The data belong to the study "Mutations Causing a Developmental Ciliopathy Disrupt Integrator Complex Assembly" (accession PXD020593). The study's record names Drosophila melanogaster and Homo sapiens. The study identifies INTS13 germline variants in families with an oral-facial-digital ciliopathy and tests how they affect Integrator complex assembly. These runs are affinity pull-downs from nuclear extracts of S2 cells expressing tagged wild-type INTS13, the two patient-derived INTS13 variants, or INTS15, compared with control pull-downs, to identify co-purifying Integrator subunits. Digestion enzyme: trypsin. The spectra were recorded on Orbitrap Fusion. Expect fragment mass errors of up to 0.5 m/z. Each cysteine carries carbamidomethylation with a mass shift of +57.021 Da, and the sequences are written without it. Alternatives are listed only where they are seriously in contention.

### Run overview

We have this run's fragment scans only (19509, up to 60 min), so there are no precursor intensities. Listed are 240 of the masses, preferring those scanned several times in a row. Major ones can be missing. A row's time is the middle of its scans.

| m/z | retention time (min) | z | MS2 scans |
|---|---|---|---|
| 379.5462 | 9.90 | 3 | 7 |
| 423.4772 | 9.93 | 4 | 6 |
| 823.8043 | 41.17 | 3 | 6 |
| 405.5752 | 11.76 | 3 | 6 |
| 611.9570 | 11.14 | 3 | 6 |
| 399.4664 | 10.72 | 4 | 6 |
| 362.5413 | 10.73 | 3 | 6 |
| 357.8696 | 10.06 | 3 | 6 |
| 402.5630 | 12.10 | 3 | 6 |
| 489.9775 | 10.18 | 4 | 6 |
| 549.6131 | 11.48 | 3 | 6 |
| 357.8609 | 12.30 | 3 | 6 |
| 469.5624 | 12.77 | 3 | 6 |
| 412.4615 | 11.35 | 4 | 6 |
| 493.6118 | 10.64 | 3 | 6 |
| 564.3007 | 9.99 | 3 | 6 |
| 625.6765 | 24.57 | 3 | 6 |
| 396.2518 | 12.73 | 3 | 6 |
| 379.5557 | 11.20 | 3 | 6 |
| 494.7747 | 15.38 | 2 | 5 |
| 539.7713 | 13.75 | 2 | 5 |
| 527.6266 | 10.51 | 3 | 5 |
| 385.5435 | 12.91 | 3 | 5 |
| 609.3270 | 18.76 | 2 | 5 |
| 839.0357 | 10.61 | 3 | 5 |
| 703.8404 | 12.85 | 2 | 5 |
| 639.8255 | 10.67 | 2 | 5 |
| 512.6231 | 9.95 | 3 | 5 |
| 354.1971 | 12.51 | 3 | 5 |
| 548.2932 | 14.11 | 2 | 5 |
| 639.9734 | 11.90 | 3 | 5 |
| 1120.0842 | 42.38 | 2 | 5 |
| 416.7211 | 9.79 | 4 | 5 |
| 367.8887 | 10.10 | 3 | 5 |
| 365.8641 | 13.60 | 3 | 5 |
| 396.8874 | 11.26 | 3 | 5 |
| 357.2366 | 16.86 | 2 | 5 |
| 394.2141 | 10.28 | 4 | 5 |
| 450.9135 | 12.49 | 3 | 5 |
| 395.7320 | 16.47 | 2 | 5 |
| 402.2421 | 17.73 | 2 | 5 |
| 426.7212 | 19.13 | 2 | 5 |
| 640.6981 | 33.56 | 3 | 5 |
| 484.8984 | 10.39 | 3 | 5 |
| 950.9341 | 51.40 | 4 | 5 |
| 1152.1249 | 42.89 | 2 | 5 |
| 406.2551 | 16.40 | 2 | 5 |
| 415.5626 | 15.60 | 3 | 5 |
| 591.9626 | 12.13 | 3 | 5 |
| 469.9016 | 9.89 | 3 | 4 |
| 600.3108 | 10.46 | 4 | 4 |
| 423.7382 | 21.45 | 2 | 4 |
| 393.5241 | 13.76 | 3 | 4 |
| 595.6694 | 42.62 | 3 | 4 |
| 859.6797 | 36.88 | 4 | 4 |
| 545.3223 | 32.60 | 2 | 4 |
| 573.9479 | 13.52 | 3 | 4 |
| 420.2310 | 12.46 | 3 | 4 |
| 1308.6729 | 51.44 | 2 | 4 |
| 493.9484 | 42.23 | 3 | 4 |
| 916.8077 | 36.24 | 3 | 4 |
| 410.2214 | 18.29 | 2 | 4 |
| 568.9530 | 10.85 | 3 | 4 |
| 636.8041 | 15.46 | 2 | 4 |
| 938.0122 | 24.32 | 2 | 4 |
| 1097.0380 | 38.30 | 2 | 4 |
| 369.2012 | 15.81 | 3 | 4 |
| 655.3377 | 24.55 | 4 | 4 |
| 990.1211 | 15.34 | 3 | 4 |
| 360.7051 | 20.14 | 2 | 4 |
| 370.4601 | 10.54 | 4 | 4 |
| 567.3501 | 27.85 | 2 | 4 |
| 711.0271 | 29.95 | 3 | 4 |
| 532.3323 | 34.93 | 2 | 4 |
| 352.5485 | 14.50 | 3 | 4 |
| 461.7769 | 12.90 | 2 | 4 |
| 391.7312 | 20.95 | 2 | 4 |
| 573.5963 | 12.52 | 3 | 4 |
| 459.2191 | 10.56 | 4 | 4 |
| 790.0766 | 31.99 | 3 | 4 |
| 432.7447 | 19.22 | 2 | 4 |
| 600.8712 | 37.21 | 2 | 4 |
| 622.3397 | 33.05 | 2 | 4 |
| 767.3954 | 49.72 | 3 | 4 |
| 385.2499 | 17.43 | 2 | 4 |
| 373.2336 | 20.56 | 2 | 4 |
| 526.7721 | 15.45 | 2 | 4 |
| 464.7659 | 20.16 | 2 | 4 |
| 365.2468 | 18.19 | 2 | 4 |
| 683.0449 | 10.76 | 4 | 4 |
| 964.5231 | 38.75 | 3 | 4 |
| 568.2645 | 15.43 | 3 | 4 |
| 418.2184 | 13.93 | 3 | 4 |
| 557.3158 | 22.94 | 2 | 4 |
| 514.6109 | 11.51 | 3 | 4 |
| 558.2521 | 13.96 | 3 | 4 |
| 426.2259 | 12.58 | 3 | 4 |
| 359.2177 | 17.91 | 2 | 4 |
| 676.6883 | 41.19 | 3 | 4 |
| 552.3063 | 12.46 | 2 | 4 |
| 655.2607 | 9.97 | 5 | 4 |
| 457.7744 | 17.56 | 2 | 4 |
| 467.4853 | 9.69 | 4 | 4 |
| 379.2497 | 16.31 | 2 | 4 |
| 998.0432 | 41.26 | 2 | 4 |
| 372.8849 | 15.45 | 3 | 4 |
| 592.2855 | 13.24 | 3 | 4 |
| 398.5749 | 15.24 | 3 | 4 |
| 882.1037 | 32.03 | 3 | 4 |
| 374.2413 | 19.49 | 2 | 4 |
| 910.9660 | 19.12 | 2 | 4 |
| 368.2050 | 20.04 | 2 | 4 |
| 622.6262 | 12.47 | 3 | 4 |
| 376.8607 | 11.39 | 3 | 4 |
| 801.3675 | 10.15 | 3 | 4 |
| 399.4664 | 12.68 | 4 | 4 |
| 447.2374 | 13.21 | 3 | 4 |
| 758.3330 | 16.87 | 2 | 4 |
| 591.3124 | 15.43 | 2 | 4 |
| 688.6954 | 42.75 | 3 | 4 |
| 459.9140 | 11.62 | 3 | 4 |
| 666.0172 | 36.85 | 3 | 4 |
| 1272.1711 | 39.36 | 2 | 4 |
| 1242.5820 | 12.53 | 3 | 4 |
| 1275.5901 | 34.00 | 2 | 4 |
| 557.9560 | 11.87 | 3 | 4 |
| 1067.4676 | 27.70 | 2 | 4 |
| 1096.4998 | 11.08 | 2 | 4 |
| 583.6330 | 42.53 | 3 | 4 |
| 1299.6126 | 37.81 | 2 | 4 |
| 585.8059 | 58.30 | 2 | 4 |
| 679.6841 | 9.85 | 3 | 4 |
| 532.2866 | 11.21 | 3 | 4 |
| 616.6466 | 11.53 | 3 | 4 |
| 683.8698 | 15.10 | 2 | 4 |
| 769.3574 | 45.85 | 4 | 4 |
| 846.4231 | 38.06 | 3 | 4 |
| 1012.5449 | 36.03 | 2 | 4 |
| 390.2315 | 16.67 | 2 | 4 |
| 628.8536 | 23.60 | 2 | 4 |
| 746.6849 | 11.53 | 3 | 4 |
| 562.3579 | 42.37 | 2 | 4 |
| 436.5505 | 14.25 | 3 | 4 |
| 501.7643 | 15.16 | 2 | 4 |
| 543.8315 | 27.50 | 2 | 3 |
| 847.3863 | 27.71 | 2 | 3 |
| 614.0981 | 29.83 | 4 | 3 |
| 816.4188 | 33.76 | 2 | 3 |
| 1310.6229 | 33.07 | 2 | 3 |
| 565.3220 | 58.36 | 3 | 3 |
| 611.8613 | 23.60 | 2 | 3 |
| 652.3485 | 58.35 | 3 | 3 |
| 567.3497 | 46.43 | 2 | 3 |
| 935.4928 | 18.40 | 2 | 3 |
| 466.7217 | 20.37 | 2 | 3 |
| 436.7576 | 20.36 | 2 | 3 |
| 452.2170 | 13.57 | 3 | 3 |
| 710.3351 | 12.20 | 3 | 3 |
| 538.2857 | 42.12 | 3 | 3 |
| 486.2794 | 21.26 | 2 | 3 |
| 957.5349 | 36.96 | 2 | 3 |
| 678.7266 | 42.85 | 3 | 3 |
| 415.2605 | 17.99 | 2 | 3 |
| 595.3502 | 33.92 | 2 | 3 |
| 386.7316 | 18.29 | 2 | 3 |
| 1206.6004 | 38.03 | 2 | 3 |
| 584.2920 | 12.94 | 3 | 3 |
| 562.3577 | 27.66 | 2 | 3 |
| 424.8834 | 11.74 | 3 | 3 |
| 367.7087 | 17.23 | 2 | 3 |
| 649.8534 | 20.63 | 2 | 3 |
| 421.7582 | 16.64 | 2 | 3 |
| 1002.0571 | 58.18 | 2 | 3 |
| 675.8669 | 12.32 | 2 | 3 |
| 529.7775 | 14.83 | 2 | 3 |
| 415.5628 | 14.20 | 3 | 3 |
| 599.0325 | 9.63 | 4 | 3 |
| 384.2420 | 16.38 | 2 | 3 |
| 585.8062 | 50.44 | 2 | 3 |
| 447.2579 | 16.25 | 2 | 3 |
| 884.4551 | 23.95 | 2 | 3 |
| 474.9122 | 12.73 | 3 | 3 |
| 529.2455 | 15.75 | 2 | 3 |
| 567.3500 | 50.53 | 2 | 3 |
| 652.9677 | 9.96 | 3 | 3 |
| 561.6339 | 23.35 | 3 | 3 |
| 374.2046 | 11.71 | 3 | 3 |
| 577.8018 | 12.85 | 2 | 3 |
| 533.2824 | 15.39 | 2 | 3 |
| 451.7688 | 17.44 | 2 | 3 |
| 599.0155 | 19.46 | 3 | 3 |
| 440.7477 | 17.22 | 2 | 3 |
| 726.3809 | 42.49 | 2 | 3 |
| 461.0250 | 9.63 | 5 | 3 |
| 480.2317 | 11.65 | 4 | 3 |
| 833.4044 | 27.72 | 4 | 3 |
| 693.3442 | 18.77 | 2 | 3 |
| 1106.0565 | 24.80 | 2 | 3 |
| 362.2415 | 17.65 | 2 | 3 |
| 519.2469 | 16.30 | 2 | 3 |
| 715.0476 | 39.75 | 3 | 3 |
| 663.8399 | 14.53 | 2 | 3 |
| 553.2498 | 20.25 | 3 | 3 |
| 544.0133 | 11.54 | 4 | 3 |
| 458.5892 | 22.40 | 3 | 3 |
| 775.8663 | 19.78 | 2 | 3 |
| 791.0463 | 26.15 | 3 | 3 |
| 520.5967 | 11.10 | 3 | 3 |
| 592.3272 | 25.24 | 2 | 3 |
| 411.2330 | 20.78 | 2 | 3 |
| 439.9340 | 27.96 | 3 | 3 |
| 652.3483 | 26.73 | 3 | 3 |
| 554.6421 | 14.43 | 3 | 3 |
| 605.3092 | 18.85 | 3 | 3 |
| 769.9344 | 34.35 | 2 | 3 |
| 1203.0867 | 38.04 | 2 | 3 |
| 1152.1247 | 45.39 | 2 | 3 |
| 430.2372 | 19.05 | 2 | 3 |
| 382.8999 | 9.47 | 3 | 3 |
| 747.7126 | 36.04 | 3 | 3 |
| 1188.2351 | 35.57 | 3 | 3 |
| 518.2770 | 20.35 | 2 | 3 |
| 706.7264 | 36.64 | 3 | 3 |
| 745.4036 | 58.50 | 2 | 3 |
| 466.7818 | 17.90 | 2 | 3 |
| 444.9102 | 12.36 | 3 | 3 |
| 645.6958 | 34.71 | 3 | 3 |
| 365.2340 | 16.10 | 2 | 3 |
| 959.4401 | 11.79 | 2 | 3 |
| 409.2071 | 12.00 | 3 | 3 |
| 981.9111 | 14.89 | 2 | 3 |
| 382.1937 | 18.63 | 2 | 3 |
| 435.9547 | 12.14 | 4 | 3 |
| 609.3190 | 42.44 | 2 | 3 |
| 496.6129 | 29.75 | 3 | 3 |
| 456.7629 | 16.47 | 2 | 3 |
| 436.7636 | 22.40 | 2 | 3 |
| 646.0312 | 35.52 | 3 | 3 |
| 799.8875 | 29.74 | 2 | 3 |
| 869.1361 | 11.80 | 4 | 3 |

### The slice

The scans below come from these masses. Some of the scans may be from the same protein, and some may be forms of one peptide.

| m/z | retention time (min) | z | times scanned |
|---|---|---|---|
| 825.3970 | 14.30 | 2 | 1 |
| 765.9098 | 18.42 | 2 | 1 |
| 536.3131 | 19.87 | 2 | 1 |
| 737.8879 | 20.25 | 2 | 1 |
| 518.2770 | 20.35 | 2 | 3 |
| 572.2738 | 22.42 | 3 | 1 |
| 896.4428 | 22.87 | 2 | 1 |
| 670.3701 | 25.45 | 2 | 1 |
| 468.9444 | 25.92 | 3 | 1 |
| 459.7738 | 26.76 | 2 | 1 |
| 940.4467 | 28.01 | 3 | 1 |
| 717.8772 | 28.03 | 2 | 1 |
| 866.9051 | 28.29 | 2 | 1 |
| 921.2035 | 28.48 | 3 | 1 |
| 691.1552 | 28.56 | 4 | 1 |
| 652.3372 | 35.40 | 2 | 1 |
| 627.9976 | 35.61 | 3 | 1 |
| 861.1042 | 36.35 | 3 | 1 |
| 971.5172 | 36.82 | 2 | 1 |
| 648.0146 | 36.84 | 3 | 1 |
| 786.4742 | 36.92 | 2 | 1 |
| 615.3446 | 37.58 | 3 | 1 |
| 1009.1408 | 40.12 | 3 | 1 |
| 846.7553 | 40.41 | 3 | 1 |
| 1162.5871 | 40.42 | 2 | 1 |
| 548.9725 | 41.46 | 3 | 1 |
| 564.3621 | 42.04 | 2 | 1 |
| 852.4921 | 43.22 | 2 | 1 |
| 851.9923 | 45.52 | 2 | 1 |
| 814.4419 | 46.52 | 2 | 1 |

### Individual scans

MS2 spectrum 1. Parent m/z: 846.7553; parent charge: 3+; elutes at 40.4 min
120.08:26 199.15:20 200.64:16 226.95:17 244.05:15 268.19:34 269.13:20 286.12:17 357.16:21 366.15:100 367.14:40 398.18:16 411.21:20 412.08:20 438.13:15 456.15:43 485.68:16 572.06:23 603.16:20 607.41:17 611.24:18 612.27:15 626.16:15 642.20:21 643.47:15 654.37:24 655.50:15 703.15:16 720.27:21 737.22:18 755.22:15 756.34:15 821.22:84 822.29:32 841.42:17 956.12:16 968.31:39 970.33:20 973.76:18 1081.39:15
Likeliest peptide: LINEATLPSNLCMLFPGWDPHL
Estimated probability: 90%
Ions assigned:
| m/z | ion |
|---|---|
| 120.08 | imm F |
| 199.15 | a2 |
| 226.95 | b2 |
| 366.15 | y3 |
| 411.21 | y7(2+) |
| 642.20 | b6 |
| 720.27 | b13-H2O(2+) |
| 737.22 | b7-H2O |
| 755.22 | b7 |
| 821.22 | y7 |
| 822.29 | y7 isotope |
| 968.31 | y8 |
| 1081.39 | y9 |

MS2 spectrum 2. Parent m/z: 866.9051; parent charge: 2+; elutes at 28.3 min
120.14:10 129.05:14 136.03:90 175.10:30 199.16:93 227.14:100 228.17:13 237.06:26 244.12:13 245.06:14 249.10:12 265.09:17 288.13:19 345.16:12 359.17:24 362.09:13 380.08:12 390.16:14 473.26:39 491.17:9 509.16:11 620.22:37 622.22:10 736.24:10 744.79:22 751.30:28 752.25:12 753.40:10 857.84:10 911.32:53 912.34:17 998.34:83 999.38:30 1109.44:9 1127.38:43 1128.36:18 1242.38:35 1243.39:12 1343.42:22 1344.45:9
Likeliest peptide: LLYTDESCMFNAIR
Estimated probability: 99%
Ions assigned:
| m/z | ion |
|---|---|
| 120.14 | imm F |
| 136.03 | imm Y |
| 175.10 | y1 |
| 199.16 | a2 |
| 227.14 | b2 |
| 288.13 | y2 |
| 359.17 | y3 |
| 362.09 | a3 |
| 390.16 | b3 |
| 473.26 | y4 |
| 491.17 | b4 |
| 620.22 | y5 |
| 622.22 | y10(2+) |
| 744.79 | y12-H2O(2+) |
| 751.30 | y6 |
| 752.25 | y6 isotope |
| 857.84 | p-H2O(2+) |
| 911.32 | y7 |
| 912.34 | y7 isotope |
| 998.34 | y8 |
| 999.38 | y8 isotope |
| 1109.44 | y9-H2O |
| 1127.38 | y9 |
| 1128.36 | y9 isotope |
| 1242.38 | y10 |
| 1243.39 | y10 isotope |
| 1343.42 | y11 |
| 1344.45 | y11 isotope |

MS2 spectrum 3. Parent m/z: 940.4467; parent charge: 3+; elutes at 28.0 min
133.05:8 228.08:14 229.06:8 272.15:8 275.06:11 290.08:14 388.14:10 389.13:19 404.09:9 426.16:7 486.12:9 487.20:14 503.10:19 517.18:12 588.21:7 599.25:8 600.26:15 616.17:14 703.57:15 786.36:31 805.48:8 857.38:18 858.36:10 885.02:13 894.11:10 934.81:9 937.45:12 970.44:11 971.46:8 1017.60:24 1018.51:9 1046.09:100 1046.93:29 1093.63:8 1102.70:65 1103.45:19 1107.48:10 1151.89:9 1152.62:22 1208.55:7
Likeliest peptide: INCEVIGCSTDSQFTHLAWINTPR
Estimated probability: 99%
Ions assigned:
| m/z | ion |
|---|---|
| 228.08 | b2 |
| 272.15 | y2 |
| 388.14 | b3 |
| 487.20 | y4 |
| 517.18 | b4 |
| 588.21 | a5 |
| 599.25 | b5-NH3 |
| 600.26 | y5 |
| 616.17 | b5 |
| 786.36 | y6 or b7 |
| 805.48 | y21-H2O(3+) |
| 857.38 | y7 |
| 858.36 | y7 isotope |
| 885.02 | y15-H2O(2+) |
| 894.11 | y15(2+) |
| 937.45 | y16(2+) |
| 970.44 | y8 |
| 971.46 | y8 isotope |
| 1017.60 | y17(2+) or b18(2+) |
| 1046.09 | y18(2+) |
| 1093.63 | y19-H2O(2+) |
| 1102.70 | y19(2+) |
| 1107.48 | y9 |
| 1151.89 | y20(2+) |
| 1208.55 | y10 |

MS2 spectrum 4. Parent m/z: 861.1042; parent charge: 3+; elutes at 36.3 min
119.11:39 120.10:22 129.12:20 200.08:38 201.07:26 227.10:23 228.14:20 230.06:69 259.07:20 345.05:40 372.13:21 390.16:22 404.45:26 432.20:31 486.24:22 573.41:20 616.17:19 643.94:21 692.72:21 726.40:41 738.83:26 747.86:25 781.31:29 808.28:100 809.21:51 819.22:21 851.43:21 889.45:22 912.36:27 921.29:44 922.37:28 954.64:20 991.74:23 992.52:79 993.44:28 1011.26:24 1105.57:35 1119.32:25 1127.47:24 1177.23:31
Likeliest peptide: TQDSEINGFIEELIALPSGYKEK
Estimated probability: 90%
Ions assigned:
| m/z | ion |
|---|---|
| 129.12 | y1-H2O |
| 230.06 | b2 |
| 259.07 | y2-NH3 |
| 345.05 | b3 |
| 432.20 | b4 |
| 738.83 | y13(2+) or b13(2+) |
| 808.28 | y7 |
| 809.21 | y7 isotope |
| 921.29 | y8 |
| 922.37 | y8 isotope |
| 954.64 | y17(2+) |
| 992.52 | y9 |
| 993.44 | y9 isotope |
| 1011.26 | y18(2+) |
| 1105.57 | y10 or b10 |
| 1119.32 | y20(2+) |

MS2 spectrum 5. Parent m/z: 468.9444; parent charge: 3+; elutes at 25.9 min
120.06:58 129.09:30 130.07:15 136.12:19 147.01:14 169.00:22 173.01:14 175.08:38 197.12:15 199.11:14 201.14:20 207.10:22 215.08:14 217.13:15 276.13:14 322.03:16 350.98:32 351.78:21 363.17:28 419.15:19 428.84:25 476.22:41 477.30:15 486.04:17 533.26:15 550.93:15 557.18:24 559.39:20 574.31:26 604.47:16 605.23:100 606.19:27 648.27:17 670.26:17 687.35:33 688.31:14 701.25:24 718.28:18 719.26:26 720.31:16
Likeliest peptide: KFLANLIELSTR
Estimated probability: 99%
Ions assigned:
| m/z | ion |
|---|---|
| 120.06 | imm F |
| 175.08 | y1 |
| 276.13 | y2 or b2 |
| 363.17 | y3 |
| 476.22 | y4 |
| 477.30 | y4 isotope |
| 574.31 | b5 |
| 605.23 | y5 |
| 606.19 | y5 isotope |
| 687.35 | b6 |
| 688.31 | b6 isotope |
| 718.28 | y6 |

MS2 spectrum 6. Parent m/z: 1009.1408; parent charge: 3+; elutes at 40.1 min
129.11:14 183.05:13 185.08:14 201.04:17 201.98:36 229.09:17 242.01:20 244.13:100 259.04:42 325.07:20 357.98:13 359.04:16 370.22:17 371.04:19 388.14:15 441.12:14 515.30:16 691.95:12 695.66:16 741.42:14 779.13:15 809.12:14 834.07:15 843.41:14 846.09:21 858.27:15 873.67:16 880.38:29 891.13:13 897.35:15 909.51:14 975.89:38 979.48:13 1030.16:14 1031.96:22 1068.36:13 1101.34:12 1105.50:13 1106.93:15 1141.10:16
Likeliest peptide: SNGEPMEAFLGVVCHSLDTSLFQFDPK
Estimated probability: 90%
Ions assigned:
| m/z | ion |
|---|---|
| 129.11 | y1-H2O |
| 185.08 | b2-NH3 |
| 201.98 | b2 |
| 242.01 | b3-NH3 |
| 244.13 | y2 |
| 259.04 | b3 |
| 359.04 | y3 |
| 371.04 | b4-NH3 |
| 388.14 | b4 |
| 858.27 | b16(2+) |
| 880.38 | y23(3+) |
| 897.35 | y15(2+) |
| 975.89 | y17(2+) |
| 1031.96 | y18(2+) |
| 1105.50 | y19(2+) |
| 1141.10 | y20(2+) |

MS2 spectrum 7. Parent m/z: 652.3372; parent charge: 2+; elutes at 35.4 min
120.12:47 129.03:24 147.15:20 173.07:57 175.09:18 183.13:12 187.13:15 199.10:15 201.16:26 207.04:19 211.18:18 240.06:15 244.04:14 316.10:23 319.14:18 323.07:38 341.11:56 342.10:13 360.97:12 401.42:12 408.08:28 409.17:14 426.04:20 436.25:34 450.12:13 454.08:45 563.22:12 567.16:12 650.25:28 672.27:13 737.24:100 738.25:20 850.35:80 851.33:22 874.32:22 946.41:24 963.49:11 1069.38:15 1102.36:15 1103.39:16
Likeliest peptide: [-17.0265]-QQTLLSSLMGSR
Estimated probability: 99%
Ions assigned:
| m/z | ion |
|---|---|
| 175.09 | y1 |
| 240.06 | b2 |
| 244.04 | y2-H2O |
| 319.14 | y3 |
| 323.07 | b3-H2O |
| 341.11 | b3 |
| 436.25 | b4-H2O |
| 450.12 | y4 |
| 454.08 | b4 |
| 563.22 | y5 |
| 567.16 | b5 |
| 650.25 | y6 |
| 737.24 | y7 |
| 738.25 | y7 isotope |
| 850.35 | y8 |
| 851.33 | y8 isotope |
| 946.41 | y9-NH3 |
| 963.49 | y9 |

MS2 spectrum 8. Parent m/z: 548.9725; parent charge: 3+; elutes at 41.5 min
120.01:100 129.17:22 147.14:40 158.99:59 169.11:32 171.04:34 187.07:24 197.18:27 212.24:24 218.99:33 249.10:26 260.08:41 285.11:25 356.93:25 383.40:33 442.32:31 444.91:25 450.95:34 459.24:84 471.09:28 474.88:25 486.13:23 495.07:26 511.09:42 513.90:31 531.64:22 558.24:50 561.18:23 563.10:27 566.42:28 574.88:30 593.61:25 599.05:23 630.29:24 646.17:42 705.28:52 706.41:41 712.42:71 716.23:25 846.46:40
Likeliest peptide: QPIEMLVEFVGAALK
Estimated probability: 99%
Ions assigned:
| m/z | ion |
|---|---|
| 120.01 | imm F |
| 147.14 | y1 |
| 260.08 | y2 |
| 459.24 | y5 |
| 471.09 | b8(2+) |
| 558.24 | y6 |
| 593.61 | b10(2+) |
| 599.05 | b5 |
| 705.28 | y7 |
| 712.42 | b6 |

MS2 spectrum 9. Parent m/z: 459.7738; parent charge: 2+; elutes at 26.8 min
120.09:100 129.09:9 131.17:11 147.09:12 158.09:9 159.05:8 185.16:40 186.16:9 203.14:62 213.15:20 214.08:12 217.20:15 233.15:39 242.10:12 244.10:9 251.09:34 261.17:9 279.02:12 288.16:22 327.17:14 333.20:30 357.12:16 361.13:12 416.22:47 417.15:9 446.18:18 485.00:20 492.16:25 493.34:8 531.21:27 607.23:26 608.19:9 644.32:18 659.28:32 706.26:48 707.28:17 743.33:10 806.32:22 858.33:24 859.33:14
Likeliest peptide: VLVDIFGR
Estimated probability: 65%
Ions assigned:
| m/z | ion |
|---|---|
| 120.09 | imm F |
| 158.09 | y1-NH3 |
| 185.16 | a2 |
| 213.15 | b2 |
| 361.13 | y3-H2O |
| 492.16 | y4 |
| 493.34 | y4 isotope |
| 607.23 | y5 |
| 608.19 | y5 isotope |
| 706.26 | y6 |
| 707.28 | y6 isotope |

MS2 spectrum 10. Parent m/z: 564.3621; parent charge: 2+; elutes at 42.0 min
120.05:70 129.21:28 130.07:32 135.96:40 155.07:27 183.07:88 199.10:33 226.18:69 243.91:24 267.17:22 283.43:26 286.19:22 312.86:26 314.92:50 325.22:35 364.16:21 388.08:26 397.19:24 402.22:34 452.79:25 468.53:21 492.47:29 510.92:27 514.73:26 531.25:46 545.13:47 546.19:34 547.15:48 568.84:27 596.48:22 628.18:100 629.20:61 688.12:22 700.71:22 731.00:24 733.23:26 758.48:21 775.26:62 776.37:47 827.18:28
Likeliest peptide: no confident match

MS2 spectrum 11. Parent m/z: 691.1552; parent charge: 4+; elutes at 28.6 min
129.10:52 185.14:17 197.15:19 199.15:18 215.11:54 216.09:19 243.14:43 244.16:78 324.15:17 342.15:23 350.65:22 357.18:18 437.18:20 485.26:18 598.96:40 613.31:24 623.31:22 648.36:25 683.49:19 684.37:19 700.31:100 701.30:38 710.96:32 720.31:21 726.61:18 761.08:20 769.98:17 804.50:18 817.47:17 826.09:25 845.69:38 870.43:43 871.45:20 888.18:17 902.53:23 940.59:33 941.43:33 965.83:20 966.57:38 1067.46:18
Likeliest peptide: ELVIEGIKPPPQHVLGLAGLSQQLPK
Estimated probability: 99%
Ions assigned:
| m/z | ion |
|---|---|
| 129.10 | y1-H2O |
| 215.11 | a2 |
| 243.14 | b2 or y4(2+) |
| 244.16 | y2 |
| 324.15 | b3-H2O |
| 342.15 | b3 |
| 350.65 | y6(2+) |
| 357.18 | y3 |
| 437.18 | b4-H2O |
| 485.26 | y4 |
| 613.31 | y5 |
| 623.31 | b6-H2O |
| 700.31 | y6 |
| 701.30 | y6 isotope |
| 710.96 | b13-H2O(2+) |
| 720.31 | b13(2+) |
| 817.47 | b15-NH3(2+) or b15-H2O(2+) |
| 826.09 | b15(2+) |
| 845.69 | b16-H2O(2+) |
| 870.43 | y8 |
| 871.45 | y8 isotope |
| 902.53 | b17-NH3(2+) or b17-H2O(2+) |
| 940.59 | y18(2+) |

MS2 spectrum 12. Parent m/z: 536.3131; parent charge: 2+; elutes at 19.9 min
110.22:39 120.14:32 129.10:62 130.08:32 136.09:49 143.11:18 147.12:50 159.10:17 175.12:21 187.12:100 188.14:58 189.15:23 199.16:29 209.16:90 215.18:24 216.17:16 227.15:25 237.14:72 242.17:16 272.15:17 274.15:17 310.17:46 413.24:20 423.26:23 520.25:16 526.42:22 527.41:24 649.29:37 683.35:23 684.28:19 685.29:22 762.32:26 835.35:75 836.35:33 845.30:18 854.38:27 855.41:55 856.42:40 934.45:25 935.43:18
Likeliest peptide: HVGLLEIYK
Estimated probability: 99%
Ions assigned:
| m/z | ion |
|---|---|
| 129.10 | y1-H2O |
| 136.09 | imm Y |
| 147.12 | y1 |
| 209.16 | a2 |
| 237.14 | b2 |
| 310.17 | y2 |
| 423.26 | y3 |
| 520.25 | b5 |
| 527.41 | p-H2O(2+) |
| 649.29 | b6 |
| 762.32 | b7 |
| 835.35 | y7 |
| 836.35 | y7 isotope |
| 934.45 | y8 |
| 935.43 | y8 isotope |

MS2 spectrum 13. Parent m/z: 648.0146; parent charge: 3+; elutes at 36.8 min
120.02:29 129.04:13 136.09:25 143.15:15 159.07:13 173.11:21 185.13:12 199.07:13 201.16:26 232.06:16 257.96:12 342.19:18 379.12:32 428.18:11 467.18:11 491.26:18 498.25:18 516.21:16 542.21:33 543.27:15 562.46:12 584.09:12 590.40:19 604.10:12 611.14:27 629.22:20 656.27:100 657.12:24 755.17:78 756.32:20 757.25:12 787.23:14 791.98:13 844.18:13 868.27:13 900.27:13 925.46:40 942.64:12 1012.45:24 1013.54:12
Likeliest peptide: LSSLDLLSTSGLVNYFGR
Estimated probability: 99%
Ions assigned:
| m/z | ion |
|---|---|
| 120.02 | imm F |
| 136.09 | imm Y |
| 173.11 | a2 |
| 201.16 | b2 |
| 232.06 | y2 |
| 379.12 | y3 |
| 516.21 | b5 |
| 542.21 | y4 |
| 543.27 | y4 isotope |
| 629.22 | b6 |
| 656.27 | y5 |
| 657.12 | y5 isotope |
| 755.17 | y6 |
| 756.32 | y6 isotope |
| 868.27 | y7 |
| 925.46 | y8 |
| 1012.45 | y9 |
| 1013.54 | y9 isotope |

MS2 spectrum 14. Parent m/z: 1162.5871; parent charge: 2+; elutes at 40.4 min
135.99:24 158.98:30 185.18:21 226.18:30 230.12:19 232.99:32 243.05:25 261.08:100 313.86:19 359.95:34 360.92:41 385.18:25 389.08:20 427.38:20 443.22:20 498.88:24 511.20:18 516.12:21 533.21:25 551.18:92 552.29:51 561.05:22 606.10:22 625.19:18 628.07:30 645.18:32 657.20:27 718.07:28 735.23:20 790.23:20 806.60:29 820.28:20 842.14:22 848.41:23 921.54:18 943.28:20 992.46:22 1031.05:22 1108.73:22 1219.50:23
Compared with scan 4, the neutral mass is about 257.13 Da lighter. Shared peaks include that scan's b2. Moved by the same mass: that scan's y7 to 551.18 (y5 here), y9 to 735.23 (y7 here).
Likeliest peptide: TQDSEINGFIEELIALPSGYK
Estimated probability: 90%
Ions assigned:
| m/z | ion |
|---|---|
| 135.99 | imm Y |
| 230.12 | b2 |
| 533.21 | a5 or y5-H2O |
| 551.18 | y5 |
| 561.05 | b5 |
| 657.20 | b6-NH3 |
| 735.23 | y7 |
| 848.41 | y8 |
| 992.46 | b9 |
| 1219.50 | y11 |

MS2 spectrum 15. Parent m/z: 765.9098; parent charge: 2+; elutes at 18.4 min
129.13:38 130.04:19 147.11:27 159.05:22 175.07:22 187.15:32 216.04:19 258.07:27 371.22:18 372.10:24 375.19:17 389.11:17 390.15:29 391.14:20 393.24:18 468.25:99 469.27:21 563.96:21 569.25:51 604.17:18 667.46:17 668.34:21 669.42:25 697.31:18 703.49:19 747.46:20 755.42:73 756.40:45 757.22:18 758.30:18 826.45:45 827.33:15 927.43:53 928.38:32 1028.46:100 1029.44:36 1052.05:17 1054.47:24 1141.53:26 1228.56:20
Likeliest peptide: SSQSLTTASVTPPVR
Estimated probability: 99%
Ions assigned:
| m/z | ion |
|---|---|
| 147.11 | a2 |
| 175.07 | y1 or b2 |
| 371.22 | y3 |
| 372.10 | b4-H2O |
| 390.15 | b4 |
| 468.25 | y4 |
| 469.27 | y4 isotope |
| 569.25 | y5 |
| 604.17 | b6 |
| 668.34 | y6 |
| 755.42 | y7 |
| 756.40 | y7 isotope |
| 826.45 | y8 |
| 827.33 | y8 isotope |
| 927.43 | y9 |
| 928.38 | y9 isotope |
| 1028.46 | y10 |
| 1029.44 | y10 isotope |
| 1141.53 | y11 |
| 1228.56 | y12 |

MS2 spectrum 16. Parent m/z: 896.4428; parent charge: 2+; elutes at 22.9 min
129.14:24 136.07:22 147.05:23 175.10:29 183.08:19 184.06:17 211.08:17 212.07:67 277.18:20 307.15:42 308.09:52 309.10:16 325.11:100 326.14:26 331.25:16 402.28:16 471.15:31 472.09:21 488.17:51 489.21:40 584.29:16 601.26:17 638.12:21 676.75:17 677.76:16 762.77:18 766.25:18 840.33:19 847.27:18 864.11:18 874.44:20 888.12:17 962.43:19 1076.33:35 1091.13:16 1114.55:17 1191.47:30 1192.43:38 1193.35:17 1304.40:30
Likeliest peptide: NPLYIDNSDEAASAALK
Estimated probability: 99%
Ions assigned:
| m/z | ion |
|---|---|
| 136.07 | imm Y |
| 147.05 | y1 |
| 212.07 | b2 |
| 307.15 | b3-H2O |
| 308.09 | b3-NH3 |
| 325.11 | b3 |
| 331.25 | y3 |
| 402.28 | y4 |
| 471.15 | b4-NH3 |
| 488.17 | b4 |
| 584.29 | b5-NH3 |
| 601.26 | b5 |
| 962.43 | y10 |
| 1076.33 | y11 |
| 1191.47 | y12 |
| 1304.40 | y13 |

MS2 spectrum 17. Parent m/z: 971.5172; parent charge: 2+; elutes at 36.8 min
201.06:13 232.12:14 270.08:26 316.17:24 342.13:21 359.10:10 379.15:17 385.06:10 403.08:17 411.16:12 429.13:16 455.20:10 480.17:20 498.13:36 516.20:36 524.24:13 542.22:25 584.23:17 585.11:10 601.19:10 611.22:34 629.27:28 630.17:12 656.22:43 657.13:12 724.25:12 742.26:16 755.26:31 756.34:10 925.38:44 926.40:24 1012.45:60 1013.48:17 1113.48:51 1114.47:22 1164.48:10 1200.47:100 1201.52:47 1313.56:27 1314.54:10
Same neutral mass as scan 13, at another charge and at about the same time. Shared peaks include scan 13's b6, y2, y3, y4, y5, y6, y8 and y9.
Likeliest peptide: LSSLDLLSTSGLVNYFGR
Estimated probability: 98%
Ions assigned:
| m/z | ion |
|---|---|
| 201.06 | b2 |
| 232.12 | y2 |
| 270.08 | b3-H2O |
| 379.15 | y3 |
| 498.13 | b5-H2O |
| 516.20 | b5 |
| 524.24 | y4-H2O |
| 542.22 | y4 |
| 601.19 | a6 or y11(2+) |
| 611.22 | b6-H2O |
| 629.27 | b6 |
| 630.17 | b6 isotope |
| 656.22 | y5 |
| 657.13 | y5 isotope |
| 724.25 | b7-H2O |
| 742.26 | b7 |
| 755.26 | y6 |
| 756.34 | y6 isotope |
| 925.38 | y8 |
| 926.40 | y8 isotope |
| 1012.45 | y9 |
| 1013.48 | y9 isotope |
| 1113.48 | y10 |
| 1114.47 | y10 isotope |
| 1200.47 | y11 |
| 1201.52 | y11 isotope |
| 1313.56 | y12 |
| 1314.54 | y12 isotope |

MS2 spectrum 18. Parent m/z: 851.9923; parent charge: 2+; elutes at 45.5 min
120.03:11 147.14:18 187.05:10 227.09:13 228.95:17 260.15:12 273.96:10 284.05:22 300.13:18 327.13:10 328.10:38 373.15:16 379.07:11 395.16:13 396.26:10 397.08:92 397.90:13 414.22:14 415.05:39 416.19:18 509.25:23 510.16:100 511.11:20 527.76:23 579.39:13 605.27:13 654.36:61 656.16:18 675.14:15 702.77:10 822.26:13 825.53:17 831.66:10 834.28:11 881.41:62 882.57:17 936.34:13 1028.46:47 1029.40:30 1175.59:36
Likeliest peptide: [+42.0106]-ADVSLFFGGLPAILLK
Estimated probability: 99%
Ions assigned:
| m/z | ion |
|---|---|
| 120.03 | imm F |
| 147.14 | y1 |
| 228.95 | b2 |
| 260.15 | y2 |
| 300.13 | a3 |
| 328.10 | b3 |
| 373.15 | y3 |
| 397.08 | b4-H2O |
| 397.90 | b4-H2O isotope |
| 415.05 | b4 |
| 510.16 | b5-H2O |
| 511.11 | b5-H2O isotope |
| 654.36 | y6 |
| 675.14 | b6 |
| 822.26 | b7 |
| 881.41 | y9 |
| 882.57 | y9 isotope |
| 936.34 | b9 |
| 1028.46 | y10 |
| 1029.40 | y10 isotope |
| 1175.59 | y11 |

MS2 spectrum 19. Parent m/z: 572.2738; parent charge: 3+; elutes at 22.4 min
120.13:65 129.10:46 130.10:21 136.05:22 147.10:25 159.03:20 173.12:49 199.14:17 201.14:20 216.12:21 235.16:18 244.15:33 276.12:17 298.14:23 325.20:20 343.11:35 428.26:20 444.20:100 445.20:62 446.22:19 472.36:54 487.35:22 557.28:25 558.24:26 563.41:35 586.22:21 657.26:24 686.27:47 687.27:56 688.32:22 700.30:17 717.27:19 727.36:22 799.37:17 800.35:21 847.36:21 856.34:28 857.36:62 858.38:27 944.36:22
Likeliest peptide: SQDFDFQFNVDKPK
Estimated probability: 99%
Ions assigned:
| m/z | ion |
|---|---|
| 120.13 | imm F |
| 129.10 | y1-H2O |
| 147.10 | y1 |
| 199.14 | b2-NH3 |
| 216.12 | b2 |
| 244.15 | y2 |
| 487.35 | y4 |
| 586.22 | y5 |
| 700.30 | y6 |
| 727.36 | b12-H2O(2+) |
| 847.36 | y7 |

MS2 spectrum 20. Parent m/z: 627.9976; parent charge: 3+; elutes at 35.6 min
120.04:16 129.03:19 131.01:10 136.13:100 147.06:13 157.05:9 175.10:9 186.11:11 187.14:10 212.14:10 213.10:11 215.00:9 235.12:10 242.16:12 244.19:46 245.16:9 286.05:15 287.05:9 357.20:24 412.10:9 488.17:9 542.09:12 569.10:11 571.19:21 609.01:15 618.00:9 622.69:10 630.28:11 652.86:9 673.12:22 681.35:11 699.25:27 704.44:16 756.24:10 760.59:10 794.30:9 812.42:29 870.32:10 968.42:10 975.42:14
Likeliest peptide: IQQGDMYAYLQTLLPK
Estimated probability: 99%
Ions assigned:
| m/z | ion |
|---|---|
| 129.03 | y1-H2O |
| 136.13 | imm Y |
| 147.06 | y1 |
| 242.16 | b2 |
| 244.19 | y2 |
| 286.05 | y5(2+) |
| 357.20 | y3 |
| 488.17 | y8(2+) |
| 542.09 | b5 |
| 571.19 | y5 |
| 673.12 | b6 |
| 681.35 | y6-H2O |
| 699.25 | y6 |
| 794.30 | y7-H2O |
| 812.42 | y7 |
| 975.42 | y8 |

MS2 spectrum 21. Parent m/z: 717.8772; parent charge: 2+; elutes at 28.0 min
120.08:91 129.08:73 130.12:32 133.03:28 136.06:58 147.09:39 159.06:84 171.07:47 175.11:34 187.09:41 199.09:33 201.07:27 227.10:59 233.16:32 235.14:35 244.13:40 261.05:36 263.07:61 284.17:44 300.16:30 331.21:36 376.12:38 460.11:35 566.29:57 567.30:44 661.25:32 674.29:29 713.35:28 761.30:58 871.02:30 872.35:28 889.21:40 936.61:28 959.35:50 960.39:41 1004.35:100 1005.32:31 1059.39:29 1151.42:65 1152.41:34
Likeliest peptide: IGLFDQSDVEALK
Estimated probability: 99%
Ions assigned:
| m/z | ion |
|---|---|
| 120.08 | imm F |
| 129.08 | y1-H2O |
| 147.09 | y1 |
| 171.07 | b2 |
| 284.17 | b3 |
| 331.21 | y3 |
| 460.11 | y4 |
| 661.25 | y12(2+) |
| 674.29 | y6 or b6 |
| 761.30 | y7 |
| 872.35 | y8-NH3 |
| 889.21 | y8 |
| 1004.35 | y9 |
| 1005.32 | y9 isotope |
| 1151.42 | y10 |
| 1152.41 | y10 isotope |

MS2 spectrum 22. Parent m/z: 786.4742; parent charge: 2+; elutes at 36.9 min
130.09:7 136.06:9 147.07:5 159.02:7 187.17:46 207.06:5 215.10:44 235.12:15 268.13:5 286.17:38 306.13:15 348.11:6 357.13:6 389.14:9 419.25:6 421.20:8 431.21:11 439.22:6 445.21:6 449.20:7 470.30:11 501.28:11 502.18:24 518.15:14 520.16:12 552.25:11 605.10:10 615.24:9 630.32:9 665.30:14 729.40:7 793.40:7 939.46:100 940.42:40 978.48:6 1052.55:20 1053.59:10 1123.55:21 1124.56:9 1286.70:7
Likeliest peptide: TLAYALPLVELLQK
Estimated probability: 99%
Ions assigned:
| m/z | ion |
|---|---|
| 130.09 | y1-NH3 |
| 136.06 | imm Y |
| 147.07 | y1 |
| 187.17 | a2 |
| 215.10 | b2 |
| 268.13 | b3-H2O |
| 286.17 | b3 |
| 421.20 | a4 |
| 431.21 | b4-H2O |
| 449.20 | b4 |
| 470.30 | y8(2+) |
| 501.28 | y4 |
| 502.18 | b5-H2O |
| 520.16 | b5 |
| 615.24 | b6-H2O |
| 630.32 | y5 |
| 729.40 | y6 |
| 939.46 | y8 |
| 940.42 | y8 isotope |
| 1052.55 | y9 |
| 1053.59 | y9 isotope |
| 1123.55 | y10 |
| 1124.56 | y10 isotope |
| 1286.70 | y11 |

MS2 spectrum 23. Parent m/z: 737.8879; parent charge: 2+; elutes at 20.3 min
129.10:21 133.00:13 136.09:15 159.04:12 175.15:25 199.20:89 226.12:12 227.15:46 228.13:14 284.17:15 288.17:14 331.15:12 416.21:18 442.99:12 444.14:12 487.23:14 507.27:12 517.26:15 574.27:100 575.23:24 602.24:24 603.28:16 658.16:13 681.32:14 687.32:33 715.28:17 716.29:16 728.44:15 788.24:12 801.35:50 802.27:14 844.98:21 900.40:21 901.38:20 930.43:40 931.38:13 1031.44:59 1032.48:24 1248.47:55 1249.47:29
Likeliest peptide: ILGCTENIGTQIR
Estimated probability: 99%
Ions assigned:
| m/z | ion |
|---|---|
| 175.15 | y1 |
| 199.20 | a2 |
| 227.15 | b2 |
| 284.17 | b3 |
| 288.17 | y2 |
| 416.21 | y3 |
| 444.14 | b4 |
| 507.27 | y9-H2O(2+) |
| 517.26 | y4 |
| 574.27 | y5 |
| 575.23 | y5 isotope |
| 681.32 | y12(2+) |
| 687.32 | y6 |
| 788.24 | b7 |
| 801.35 | y7 |
| 802.27 | y7 isotope |
| 930.43 | y8 |
| 931.38 | y8 isotope |
| 1031.44 | y9 |
| 1032.48 | y9 isotope |
| 1248.47 | y11 |
| 1249.47 | y11 isotope |

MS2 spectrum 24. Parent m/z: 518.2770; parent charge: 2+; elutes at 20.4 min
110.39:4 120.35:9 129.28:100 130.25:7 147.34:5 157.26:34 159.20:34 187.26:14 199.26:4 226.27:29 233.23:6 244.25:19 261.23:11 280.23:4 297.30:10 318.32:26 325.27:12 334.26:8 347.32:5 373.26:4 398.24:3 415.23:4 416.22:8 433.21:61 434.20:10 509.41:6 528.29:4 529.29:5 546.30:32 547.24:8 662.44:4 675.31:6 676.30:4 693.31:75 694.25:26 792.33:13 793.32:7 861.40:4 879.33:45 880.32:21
Likeliest peptide: unknown

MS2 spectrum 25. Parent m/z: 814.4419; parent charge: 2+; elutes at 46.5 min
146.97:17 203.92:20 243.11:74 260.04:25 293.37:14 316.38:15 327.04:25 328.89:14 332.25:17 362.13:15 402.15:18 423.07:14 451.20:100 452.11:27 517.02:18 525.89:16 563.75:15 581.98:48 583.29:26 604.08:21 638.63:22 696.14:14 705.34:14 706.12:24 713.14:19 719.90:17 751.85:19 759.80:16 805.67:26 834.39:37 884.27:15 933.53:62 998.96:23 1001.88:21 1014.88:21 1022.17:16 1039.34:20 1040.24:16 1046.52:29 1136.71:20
Compared with scan 8, the neutral mass is about 17.03 Da lighter. The peaks in common include that scan's y1, y2 and y7. Shifted by that mass: scan 8's b5 to 581.98.
Likeliest peptide: [-17.0265]-QPIEMLVEFVGAALK
Estimated probability: 99%
Ions assigned:
| m/z | ion |
|---|---|
| 146.97 | y1 |
| 243.11 | y2-NH3 |
| 260.04 | y2 |
| 402.15 | y4 |
| 423.07 | a4 |
| 451.20 | b4 |
| 452.11 | b4 isotope |
| 581.98 | b5 |
| 705.34 | y7 |
| 805.67 | p-H2O(2+) |
| 834.39 | y8 |
| 933.53 | y9 |
| 1046.52 | y10 |

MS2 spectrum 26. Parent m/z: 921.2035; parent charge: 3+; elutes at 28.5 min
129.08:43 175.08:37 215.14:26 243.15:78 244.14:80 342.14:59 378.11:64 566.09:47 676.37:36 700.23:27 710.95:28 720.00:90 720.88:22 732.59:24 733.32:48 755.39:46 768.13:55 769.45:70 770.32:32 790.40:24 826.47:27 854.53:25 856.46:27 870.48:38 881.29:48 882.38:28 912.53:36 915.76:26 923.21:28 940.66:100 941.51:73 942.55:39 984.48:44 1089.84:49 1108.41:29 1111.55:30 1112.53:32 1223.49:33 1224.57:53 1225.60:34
The same neutral mass as scan 11, at another charge and at about the same time. Recurring here: that scan's b3, b13(2+), b15(2+), y2, y6, y8 and y18(2+).
Likeliest peptide: ELVIEGIKPPPQHVLGLAGLSQQLPK
Estimated probability: 90%
Ions assigned:
| m/z | ion |
|---|---|
| 129.08 | y1-H2O |
| 215.14 | a2 |
| 243.15 | b2 |
| 244.14 | y2 |
| 342.14 | b3 |
| 700.23 | y6 |
| 710.95 | b13-H2O(2+) |
| 720.00 | b13(2+) |
| 769.45 | b14(2+) |
| 826.47 | b15(2+) |
| 854.53 | b16(2+) or a8 |
| 870.48 | y8 |
| 940.66 | y18(2+) |
| 941.51 | y9 |
| 942.55 | y9 isotope |
| 1089.84 | y21(2+) |
| 1111.55 | y11 |
| 1224.57 | y12 |
| 1225.60 | y12 isotope |

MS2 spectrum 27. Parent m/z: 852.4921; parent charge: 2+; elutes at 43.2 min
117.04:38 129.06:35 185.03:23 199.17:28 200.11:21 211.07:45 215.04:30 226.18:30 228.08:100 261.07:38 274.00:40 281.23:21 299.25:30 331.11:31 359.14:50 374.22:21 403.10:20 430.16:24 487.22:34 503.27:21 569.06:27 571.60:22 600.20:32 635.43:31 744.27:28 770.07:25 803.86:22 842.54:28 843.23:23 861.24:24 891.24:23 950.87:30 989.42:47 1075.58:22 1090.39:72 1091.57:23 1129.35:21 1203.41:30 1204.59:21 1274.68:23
Likeliest peptide: VQMAALTFLELLLNK
Estimated probability: 99%
Ions assigned:
| m/z | ion |
|---|---|
| 129.06 | y1-H2O |
| 211.07 | b2-NH3 |
| 228.08 | b2 |
| 261.07 | y2 |
| 331.11 | a3 |
| 359.14 | b3 |
| 374.22 | y3 |
| 430.16 | b4 |
| 487.22 | y4 |
| 600.20 | y5 |
| 842.54 | y7 |
| 843.23 | p-H2O(2+) |
| 989.42 | y8 |
| 1090.39 | y9 |
| 1091.57 | y9 isotope |
| 1203.41 | y10 |
| 1204.59 | y10 isotope |
| 1274.68 | y11 |

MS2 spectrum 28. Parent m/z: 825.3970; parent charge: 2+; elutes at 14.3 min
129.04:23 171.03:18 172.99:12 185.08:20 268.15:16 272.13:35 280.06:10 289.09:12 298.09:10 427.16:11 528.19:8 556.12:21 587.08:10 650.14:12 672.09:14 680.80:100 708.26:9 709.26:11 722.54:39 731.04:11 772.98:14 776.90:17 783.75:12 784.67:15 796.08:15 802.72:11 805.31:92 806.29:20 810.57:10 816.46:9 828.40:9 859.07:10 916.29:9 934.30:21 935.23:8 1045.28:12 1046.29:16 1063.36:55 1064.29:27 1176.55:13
Likeliest peptide: STTPSIEEPSSSSAAAK
Estimated probability: 99%
Ions assigned:
| m/z | ion |
|---|---|
| 129.04 | y1-H2O |
| 171.03 | b2-H2O |
| 272.13 | b3-H2O or y3-NH3 |
| 289.09 | y3 |
| 587.08 | b6 |
| 680.80 | y14(2+) |
| 708.26 | y8 |
| 722.54 | y15-H2O(2+) |
| 772.98 | y16-H2O(2+) |
| 805.31 | y9 |
| 806.29 | y9 isotope |
| 816.46 | p-H2O(2+) |
| 916.29 | y10-H2O |
| 934.30 | y10 |
| 935.23 | y10 isotope |
| 1046.29 | y11-NH3 |
| 1063.36 | y11 |
| 1064.29 | y11 isotope |
| 1176.55 | y12 |

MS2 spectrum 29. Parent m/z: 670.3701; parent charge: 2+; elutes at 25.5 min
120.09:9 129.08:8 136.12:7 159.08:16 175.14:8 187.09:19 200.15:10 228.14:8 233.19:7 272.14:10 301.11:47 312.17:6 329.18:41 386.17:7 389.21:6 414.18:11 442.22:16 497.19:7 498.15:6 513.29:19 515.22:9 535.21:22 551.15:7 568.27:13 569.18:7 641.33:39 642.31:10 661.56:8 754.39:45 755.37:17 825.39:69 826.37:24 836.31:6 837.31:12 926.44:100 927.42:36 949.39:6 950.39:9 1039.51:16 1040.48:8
Likeliest peptide: DANLTALQAIGPR
Estimated probability: 99%
Ions assigned:
| m/z | ion |
|---|---|
| 159.08 | a2 |
| 175.14 | y1 |
| 187.09 | b2 |
| 272.14 | y2 |
| 301.11 | b3 |
| 312.17 | y3-NH3 |
| 329.18 | y3 |
| 386.17 | a4 |
| 414.18 | b4 |
| 442.22 | y4 |
| 497.19 | b5-H2O |
| 513.29 | y5 |
| 515.22 | b5 |
| 568.27 | b6-H2O |
| 641.33 | y6 |
| 642.31 | y6 isotope |
| 661.56 | p-H2O(2+) |
| 754.39 | y7 |
| 755.37 | y7 isotope |
| 825.39 | y8 |
| 826.37 | y8 isotope |
| 926.44 | y9 |
| 927.42 | y9 isotope |
| 1039.51 | y10 |
| 1040.48 | y10 isotope |

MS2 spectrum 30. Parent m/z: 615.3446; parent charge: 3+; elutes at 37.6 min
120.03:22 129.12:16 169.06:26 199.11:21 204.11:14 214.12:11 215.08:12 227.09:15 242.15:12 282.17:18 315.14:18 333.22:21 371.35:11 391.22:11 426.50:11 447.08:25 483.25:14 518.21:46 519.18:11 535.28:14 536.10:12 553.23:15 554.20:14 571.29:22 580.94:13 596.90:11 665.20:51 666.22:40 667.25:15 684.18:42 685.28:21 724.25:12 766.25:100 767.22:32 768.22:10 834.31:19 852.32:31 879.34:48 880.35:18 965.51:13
Likeliest peptide: QLESLLPALITFANEGK
Estimated probability: 99%
Ions assigned:
| m/z | ion |
|---|---|
| 120.03 | imm F |
| 204.11 | y2 |
| 214.12 | a2 |
| 242.15 | b2 |
| 315.14 | y3-H2O |
| 333.22 | y3 or y6(2+) |
| 426.50 | b8(2+) |
| 447.08 | y4 |
| 483.25 | b9(2+) |
| 518.21 | y5 |
| 519.18 | y5 isotope |
| 553.23 | b5-H2O |
| 571.29 | b5 |
| 580.94 | y11(2+) |
| 665.20 | y6 |
| 684.18 | b6 |
| 685.28 | b6 isotope |
| 766.25 | y7 |
| 767.22 | y7 isotope |
| 852.32 | b8 |
| 879.34 | y8 |
| 880.35 | y8 isotope |
| 965.51 | b9 |

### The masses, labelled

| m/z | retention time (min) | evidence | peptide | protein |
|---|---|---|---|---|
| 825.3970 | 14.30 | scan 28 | STTPSIEEPSSSSAAAK | mu2 |
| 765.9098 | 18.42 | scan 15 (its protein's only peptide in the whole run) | SSQSLTTASVTPPVR | wde (rests on one peptide) |
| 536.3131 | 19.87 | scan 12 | HVGLLEIYK | mre11 |
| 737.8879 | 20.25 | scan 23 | ILGCTENIGTQIR | Taf4 |
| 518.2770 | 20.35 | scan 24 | no label | - |
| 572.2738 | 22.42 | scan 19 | SQDFDFQFNVDKPK | CG8611 |
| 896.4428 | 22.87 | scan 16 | NPLYIDNSDEAASAALK | CG8611 |
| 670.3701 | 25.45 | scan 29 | DANLTALQAIGPR | Taf4 |
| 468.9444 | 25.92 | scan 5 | KFLANLIELSTR | Taf4 |
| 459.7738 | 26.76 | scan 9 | VLVDIFGR (uncertain) | tefu, if the peptide is right |
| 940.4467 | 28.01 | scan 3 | INCEVIGCSTDSQFTHLAWINTPR | Prx2 |
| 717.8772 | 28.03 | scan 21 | IGLFDQSDVEALK | CG8611 |
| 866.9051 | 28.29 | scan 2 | LLYTDESCMFNAIR | mre11 |
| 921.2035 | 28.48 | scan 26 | ELVIEGIKPPPQHVLGLAGLSQQLPK | Taf4 |
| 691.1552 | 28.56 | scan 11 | ELVIEGIKPPPQHVLGLAGLSQQLPK | Taf4 |
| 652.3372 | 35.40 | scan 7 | [-17.0265]-QQTLLSSLMGSR | mre11 |
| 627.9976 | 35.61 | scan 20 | IQQGDMYAYLQTLLPK | CG8611 |
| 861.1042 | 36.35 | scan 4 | TQDSEINGFIEELIALPSGYKEK | FI01442p (A8E6I7) |
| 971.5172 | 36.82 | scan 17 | LSSLDLLSTSGLVNYFGR | mre11 |
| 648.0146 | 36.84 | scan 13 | LSSLDLLSTSGLVNYFGR | mre11 |
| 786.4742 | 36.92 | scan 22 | TLAYALPLVELLQK | CG8611 |
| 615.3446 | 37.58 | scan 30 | QLESLLPALITFANEGK | tefu |
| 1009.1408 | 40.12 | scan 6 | SNGEPMEAFLGVVCHSLDTSLFQFDPK | tefu |
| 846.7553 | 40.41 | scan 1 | LINEATLPSNLCMLFPGWDPHL | tefu |
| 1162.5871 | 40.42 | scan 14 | TQDSEINGFIEELIALPSGYK | FI01442p (A8E6I7) |
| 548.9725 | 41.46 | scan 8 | QPIEMLVEFVGAALK | tefu |
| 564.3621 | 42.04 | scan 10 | no label | - |
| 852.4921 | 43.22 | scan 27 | VQMAALTFLELLLNK | tefu |
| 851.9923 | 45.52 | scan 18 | [+42.0106]-ADVSLFFGGLPAILLK | mu2 |
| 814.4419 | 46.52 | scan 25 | [-17.0265]-QPIEMLVEFVGAALK | tefu |

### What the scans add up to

- Scans 1, 6, 8, 25, 27 and 30: 5 peptides of Serine/threonine-protein kinase ATM (tefu, Q5EAK6, Drosophila melanogaster). These scans cover residues 765-779, 1330-1344, 1517-1543, 2352-2368 and 2746-2767 of its 2767 residues. Scan 9 may belong here too.
- Scans 2, 7, 12, 13 and 17: 4 peptides of Double-strand break repair protein (mre11, Q9XYZ4, Drosophila melanogaster). These scans cover residues 140-157, 296-304, 380-393 and 597-608 of its 620 residues.
- Scans 4 and 14: 2 peptides of FI01442p (CG10395, A8E6I7, Drosophila melanogaster). These scans cover residues 152-174 of its 313 residues.
- Scans 5, 11, 23, 26 and 29: 4 peptides of Transcription initiation factor TFIID subunit 4 (Taf4, P47825, Drosophila melanogaster). These scans cover residues 299-310, 371-396, 693-705 and 843-855 of its 921 residues.
- Scans 16, 19, 20, 21 and 22: 5 peptides of Probable ATP-dependent RNA helicase CG8611 (CG8611, Q86B47, Drosophila melanogaster). These scans cover residues 34-47, 297-309, 379-392, 544-560 and 776-791 of its 975 residues.
- Scans 18 and 28: 2 peptides of PAX-interacting protein 1 (mu2, Q95RC8, Drosophila melanogaster). These scans cover residues 2-17 and 994-1010 of its 1280 residues.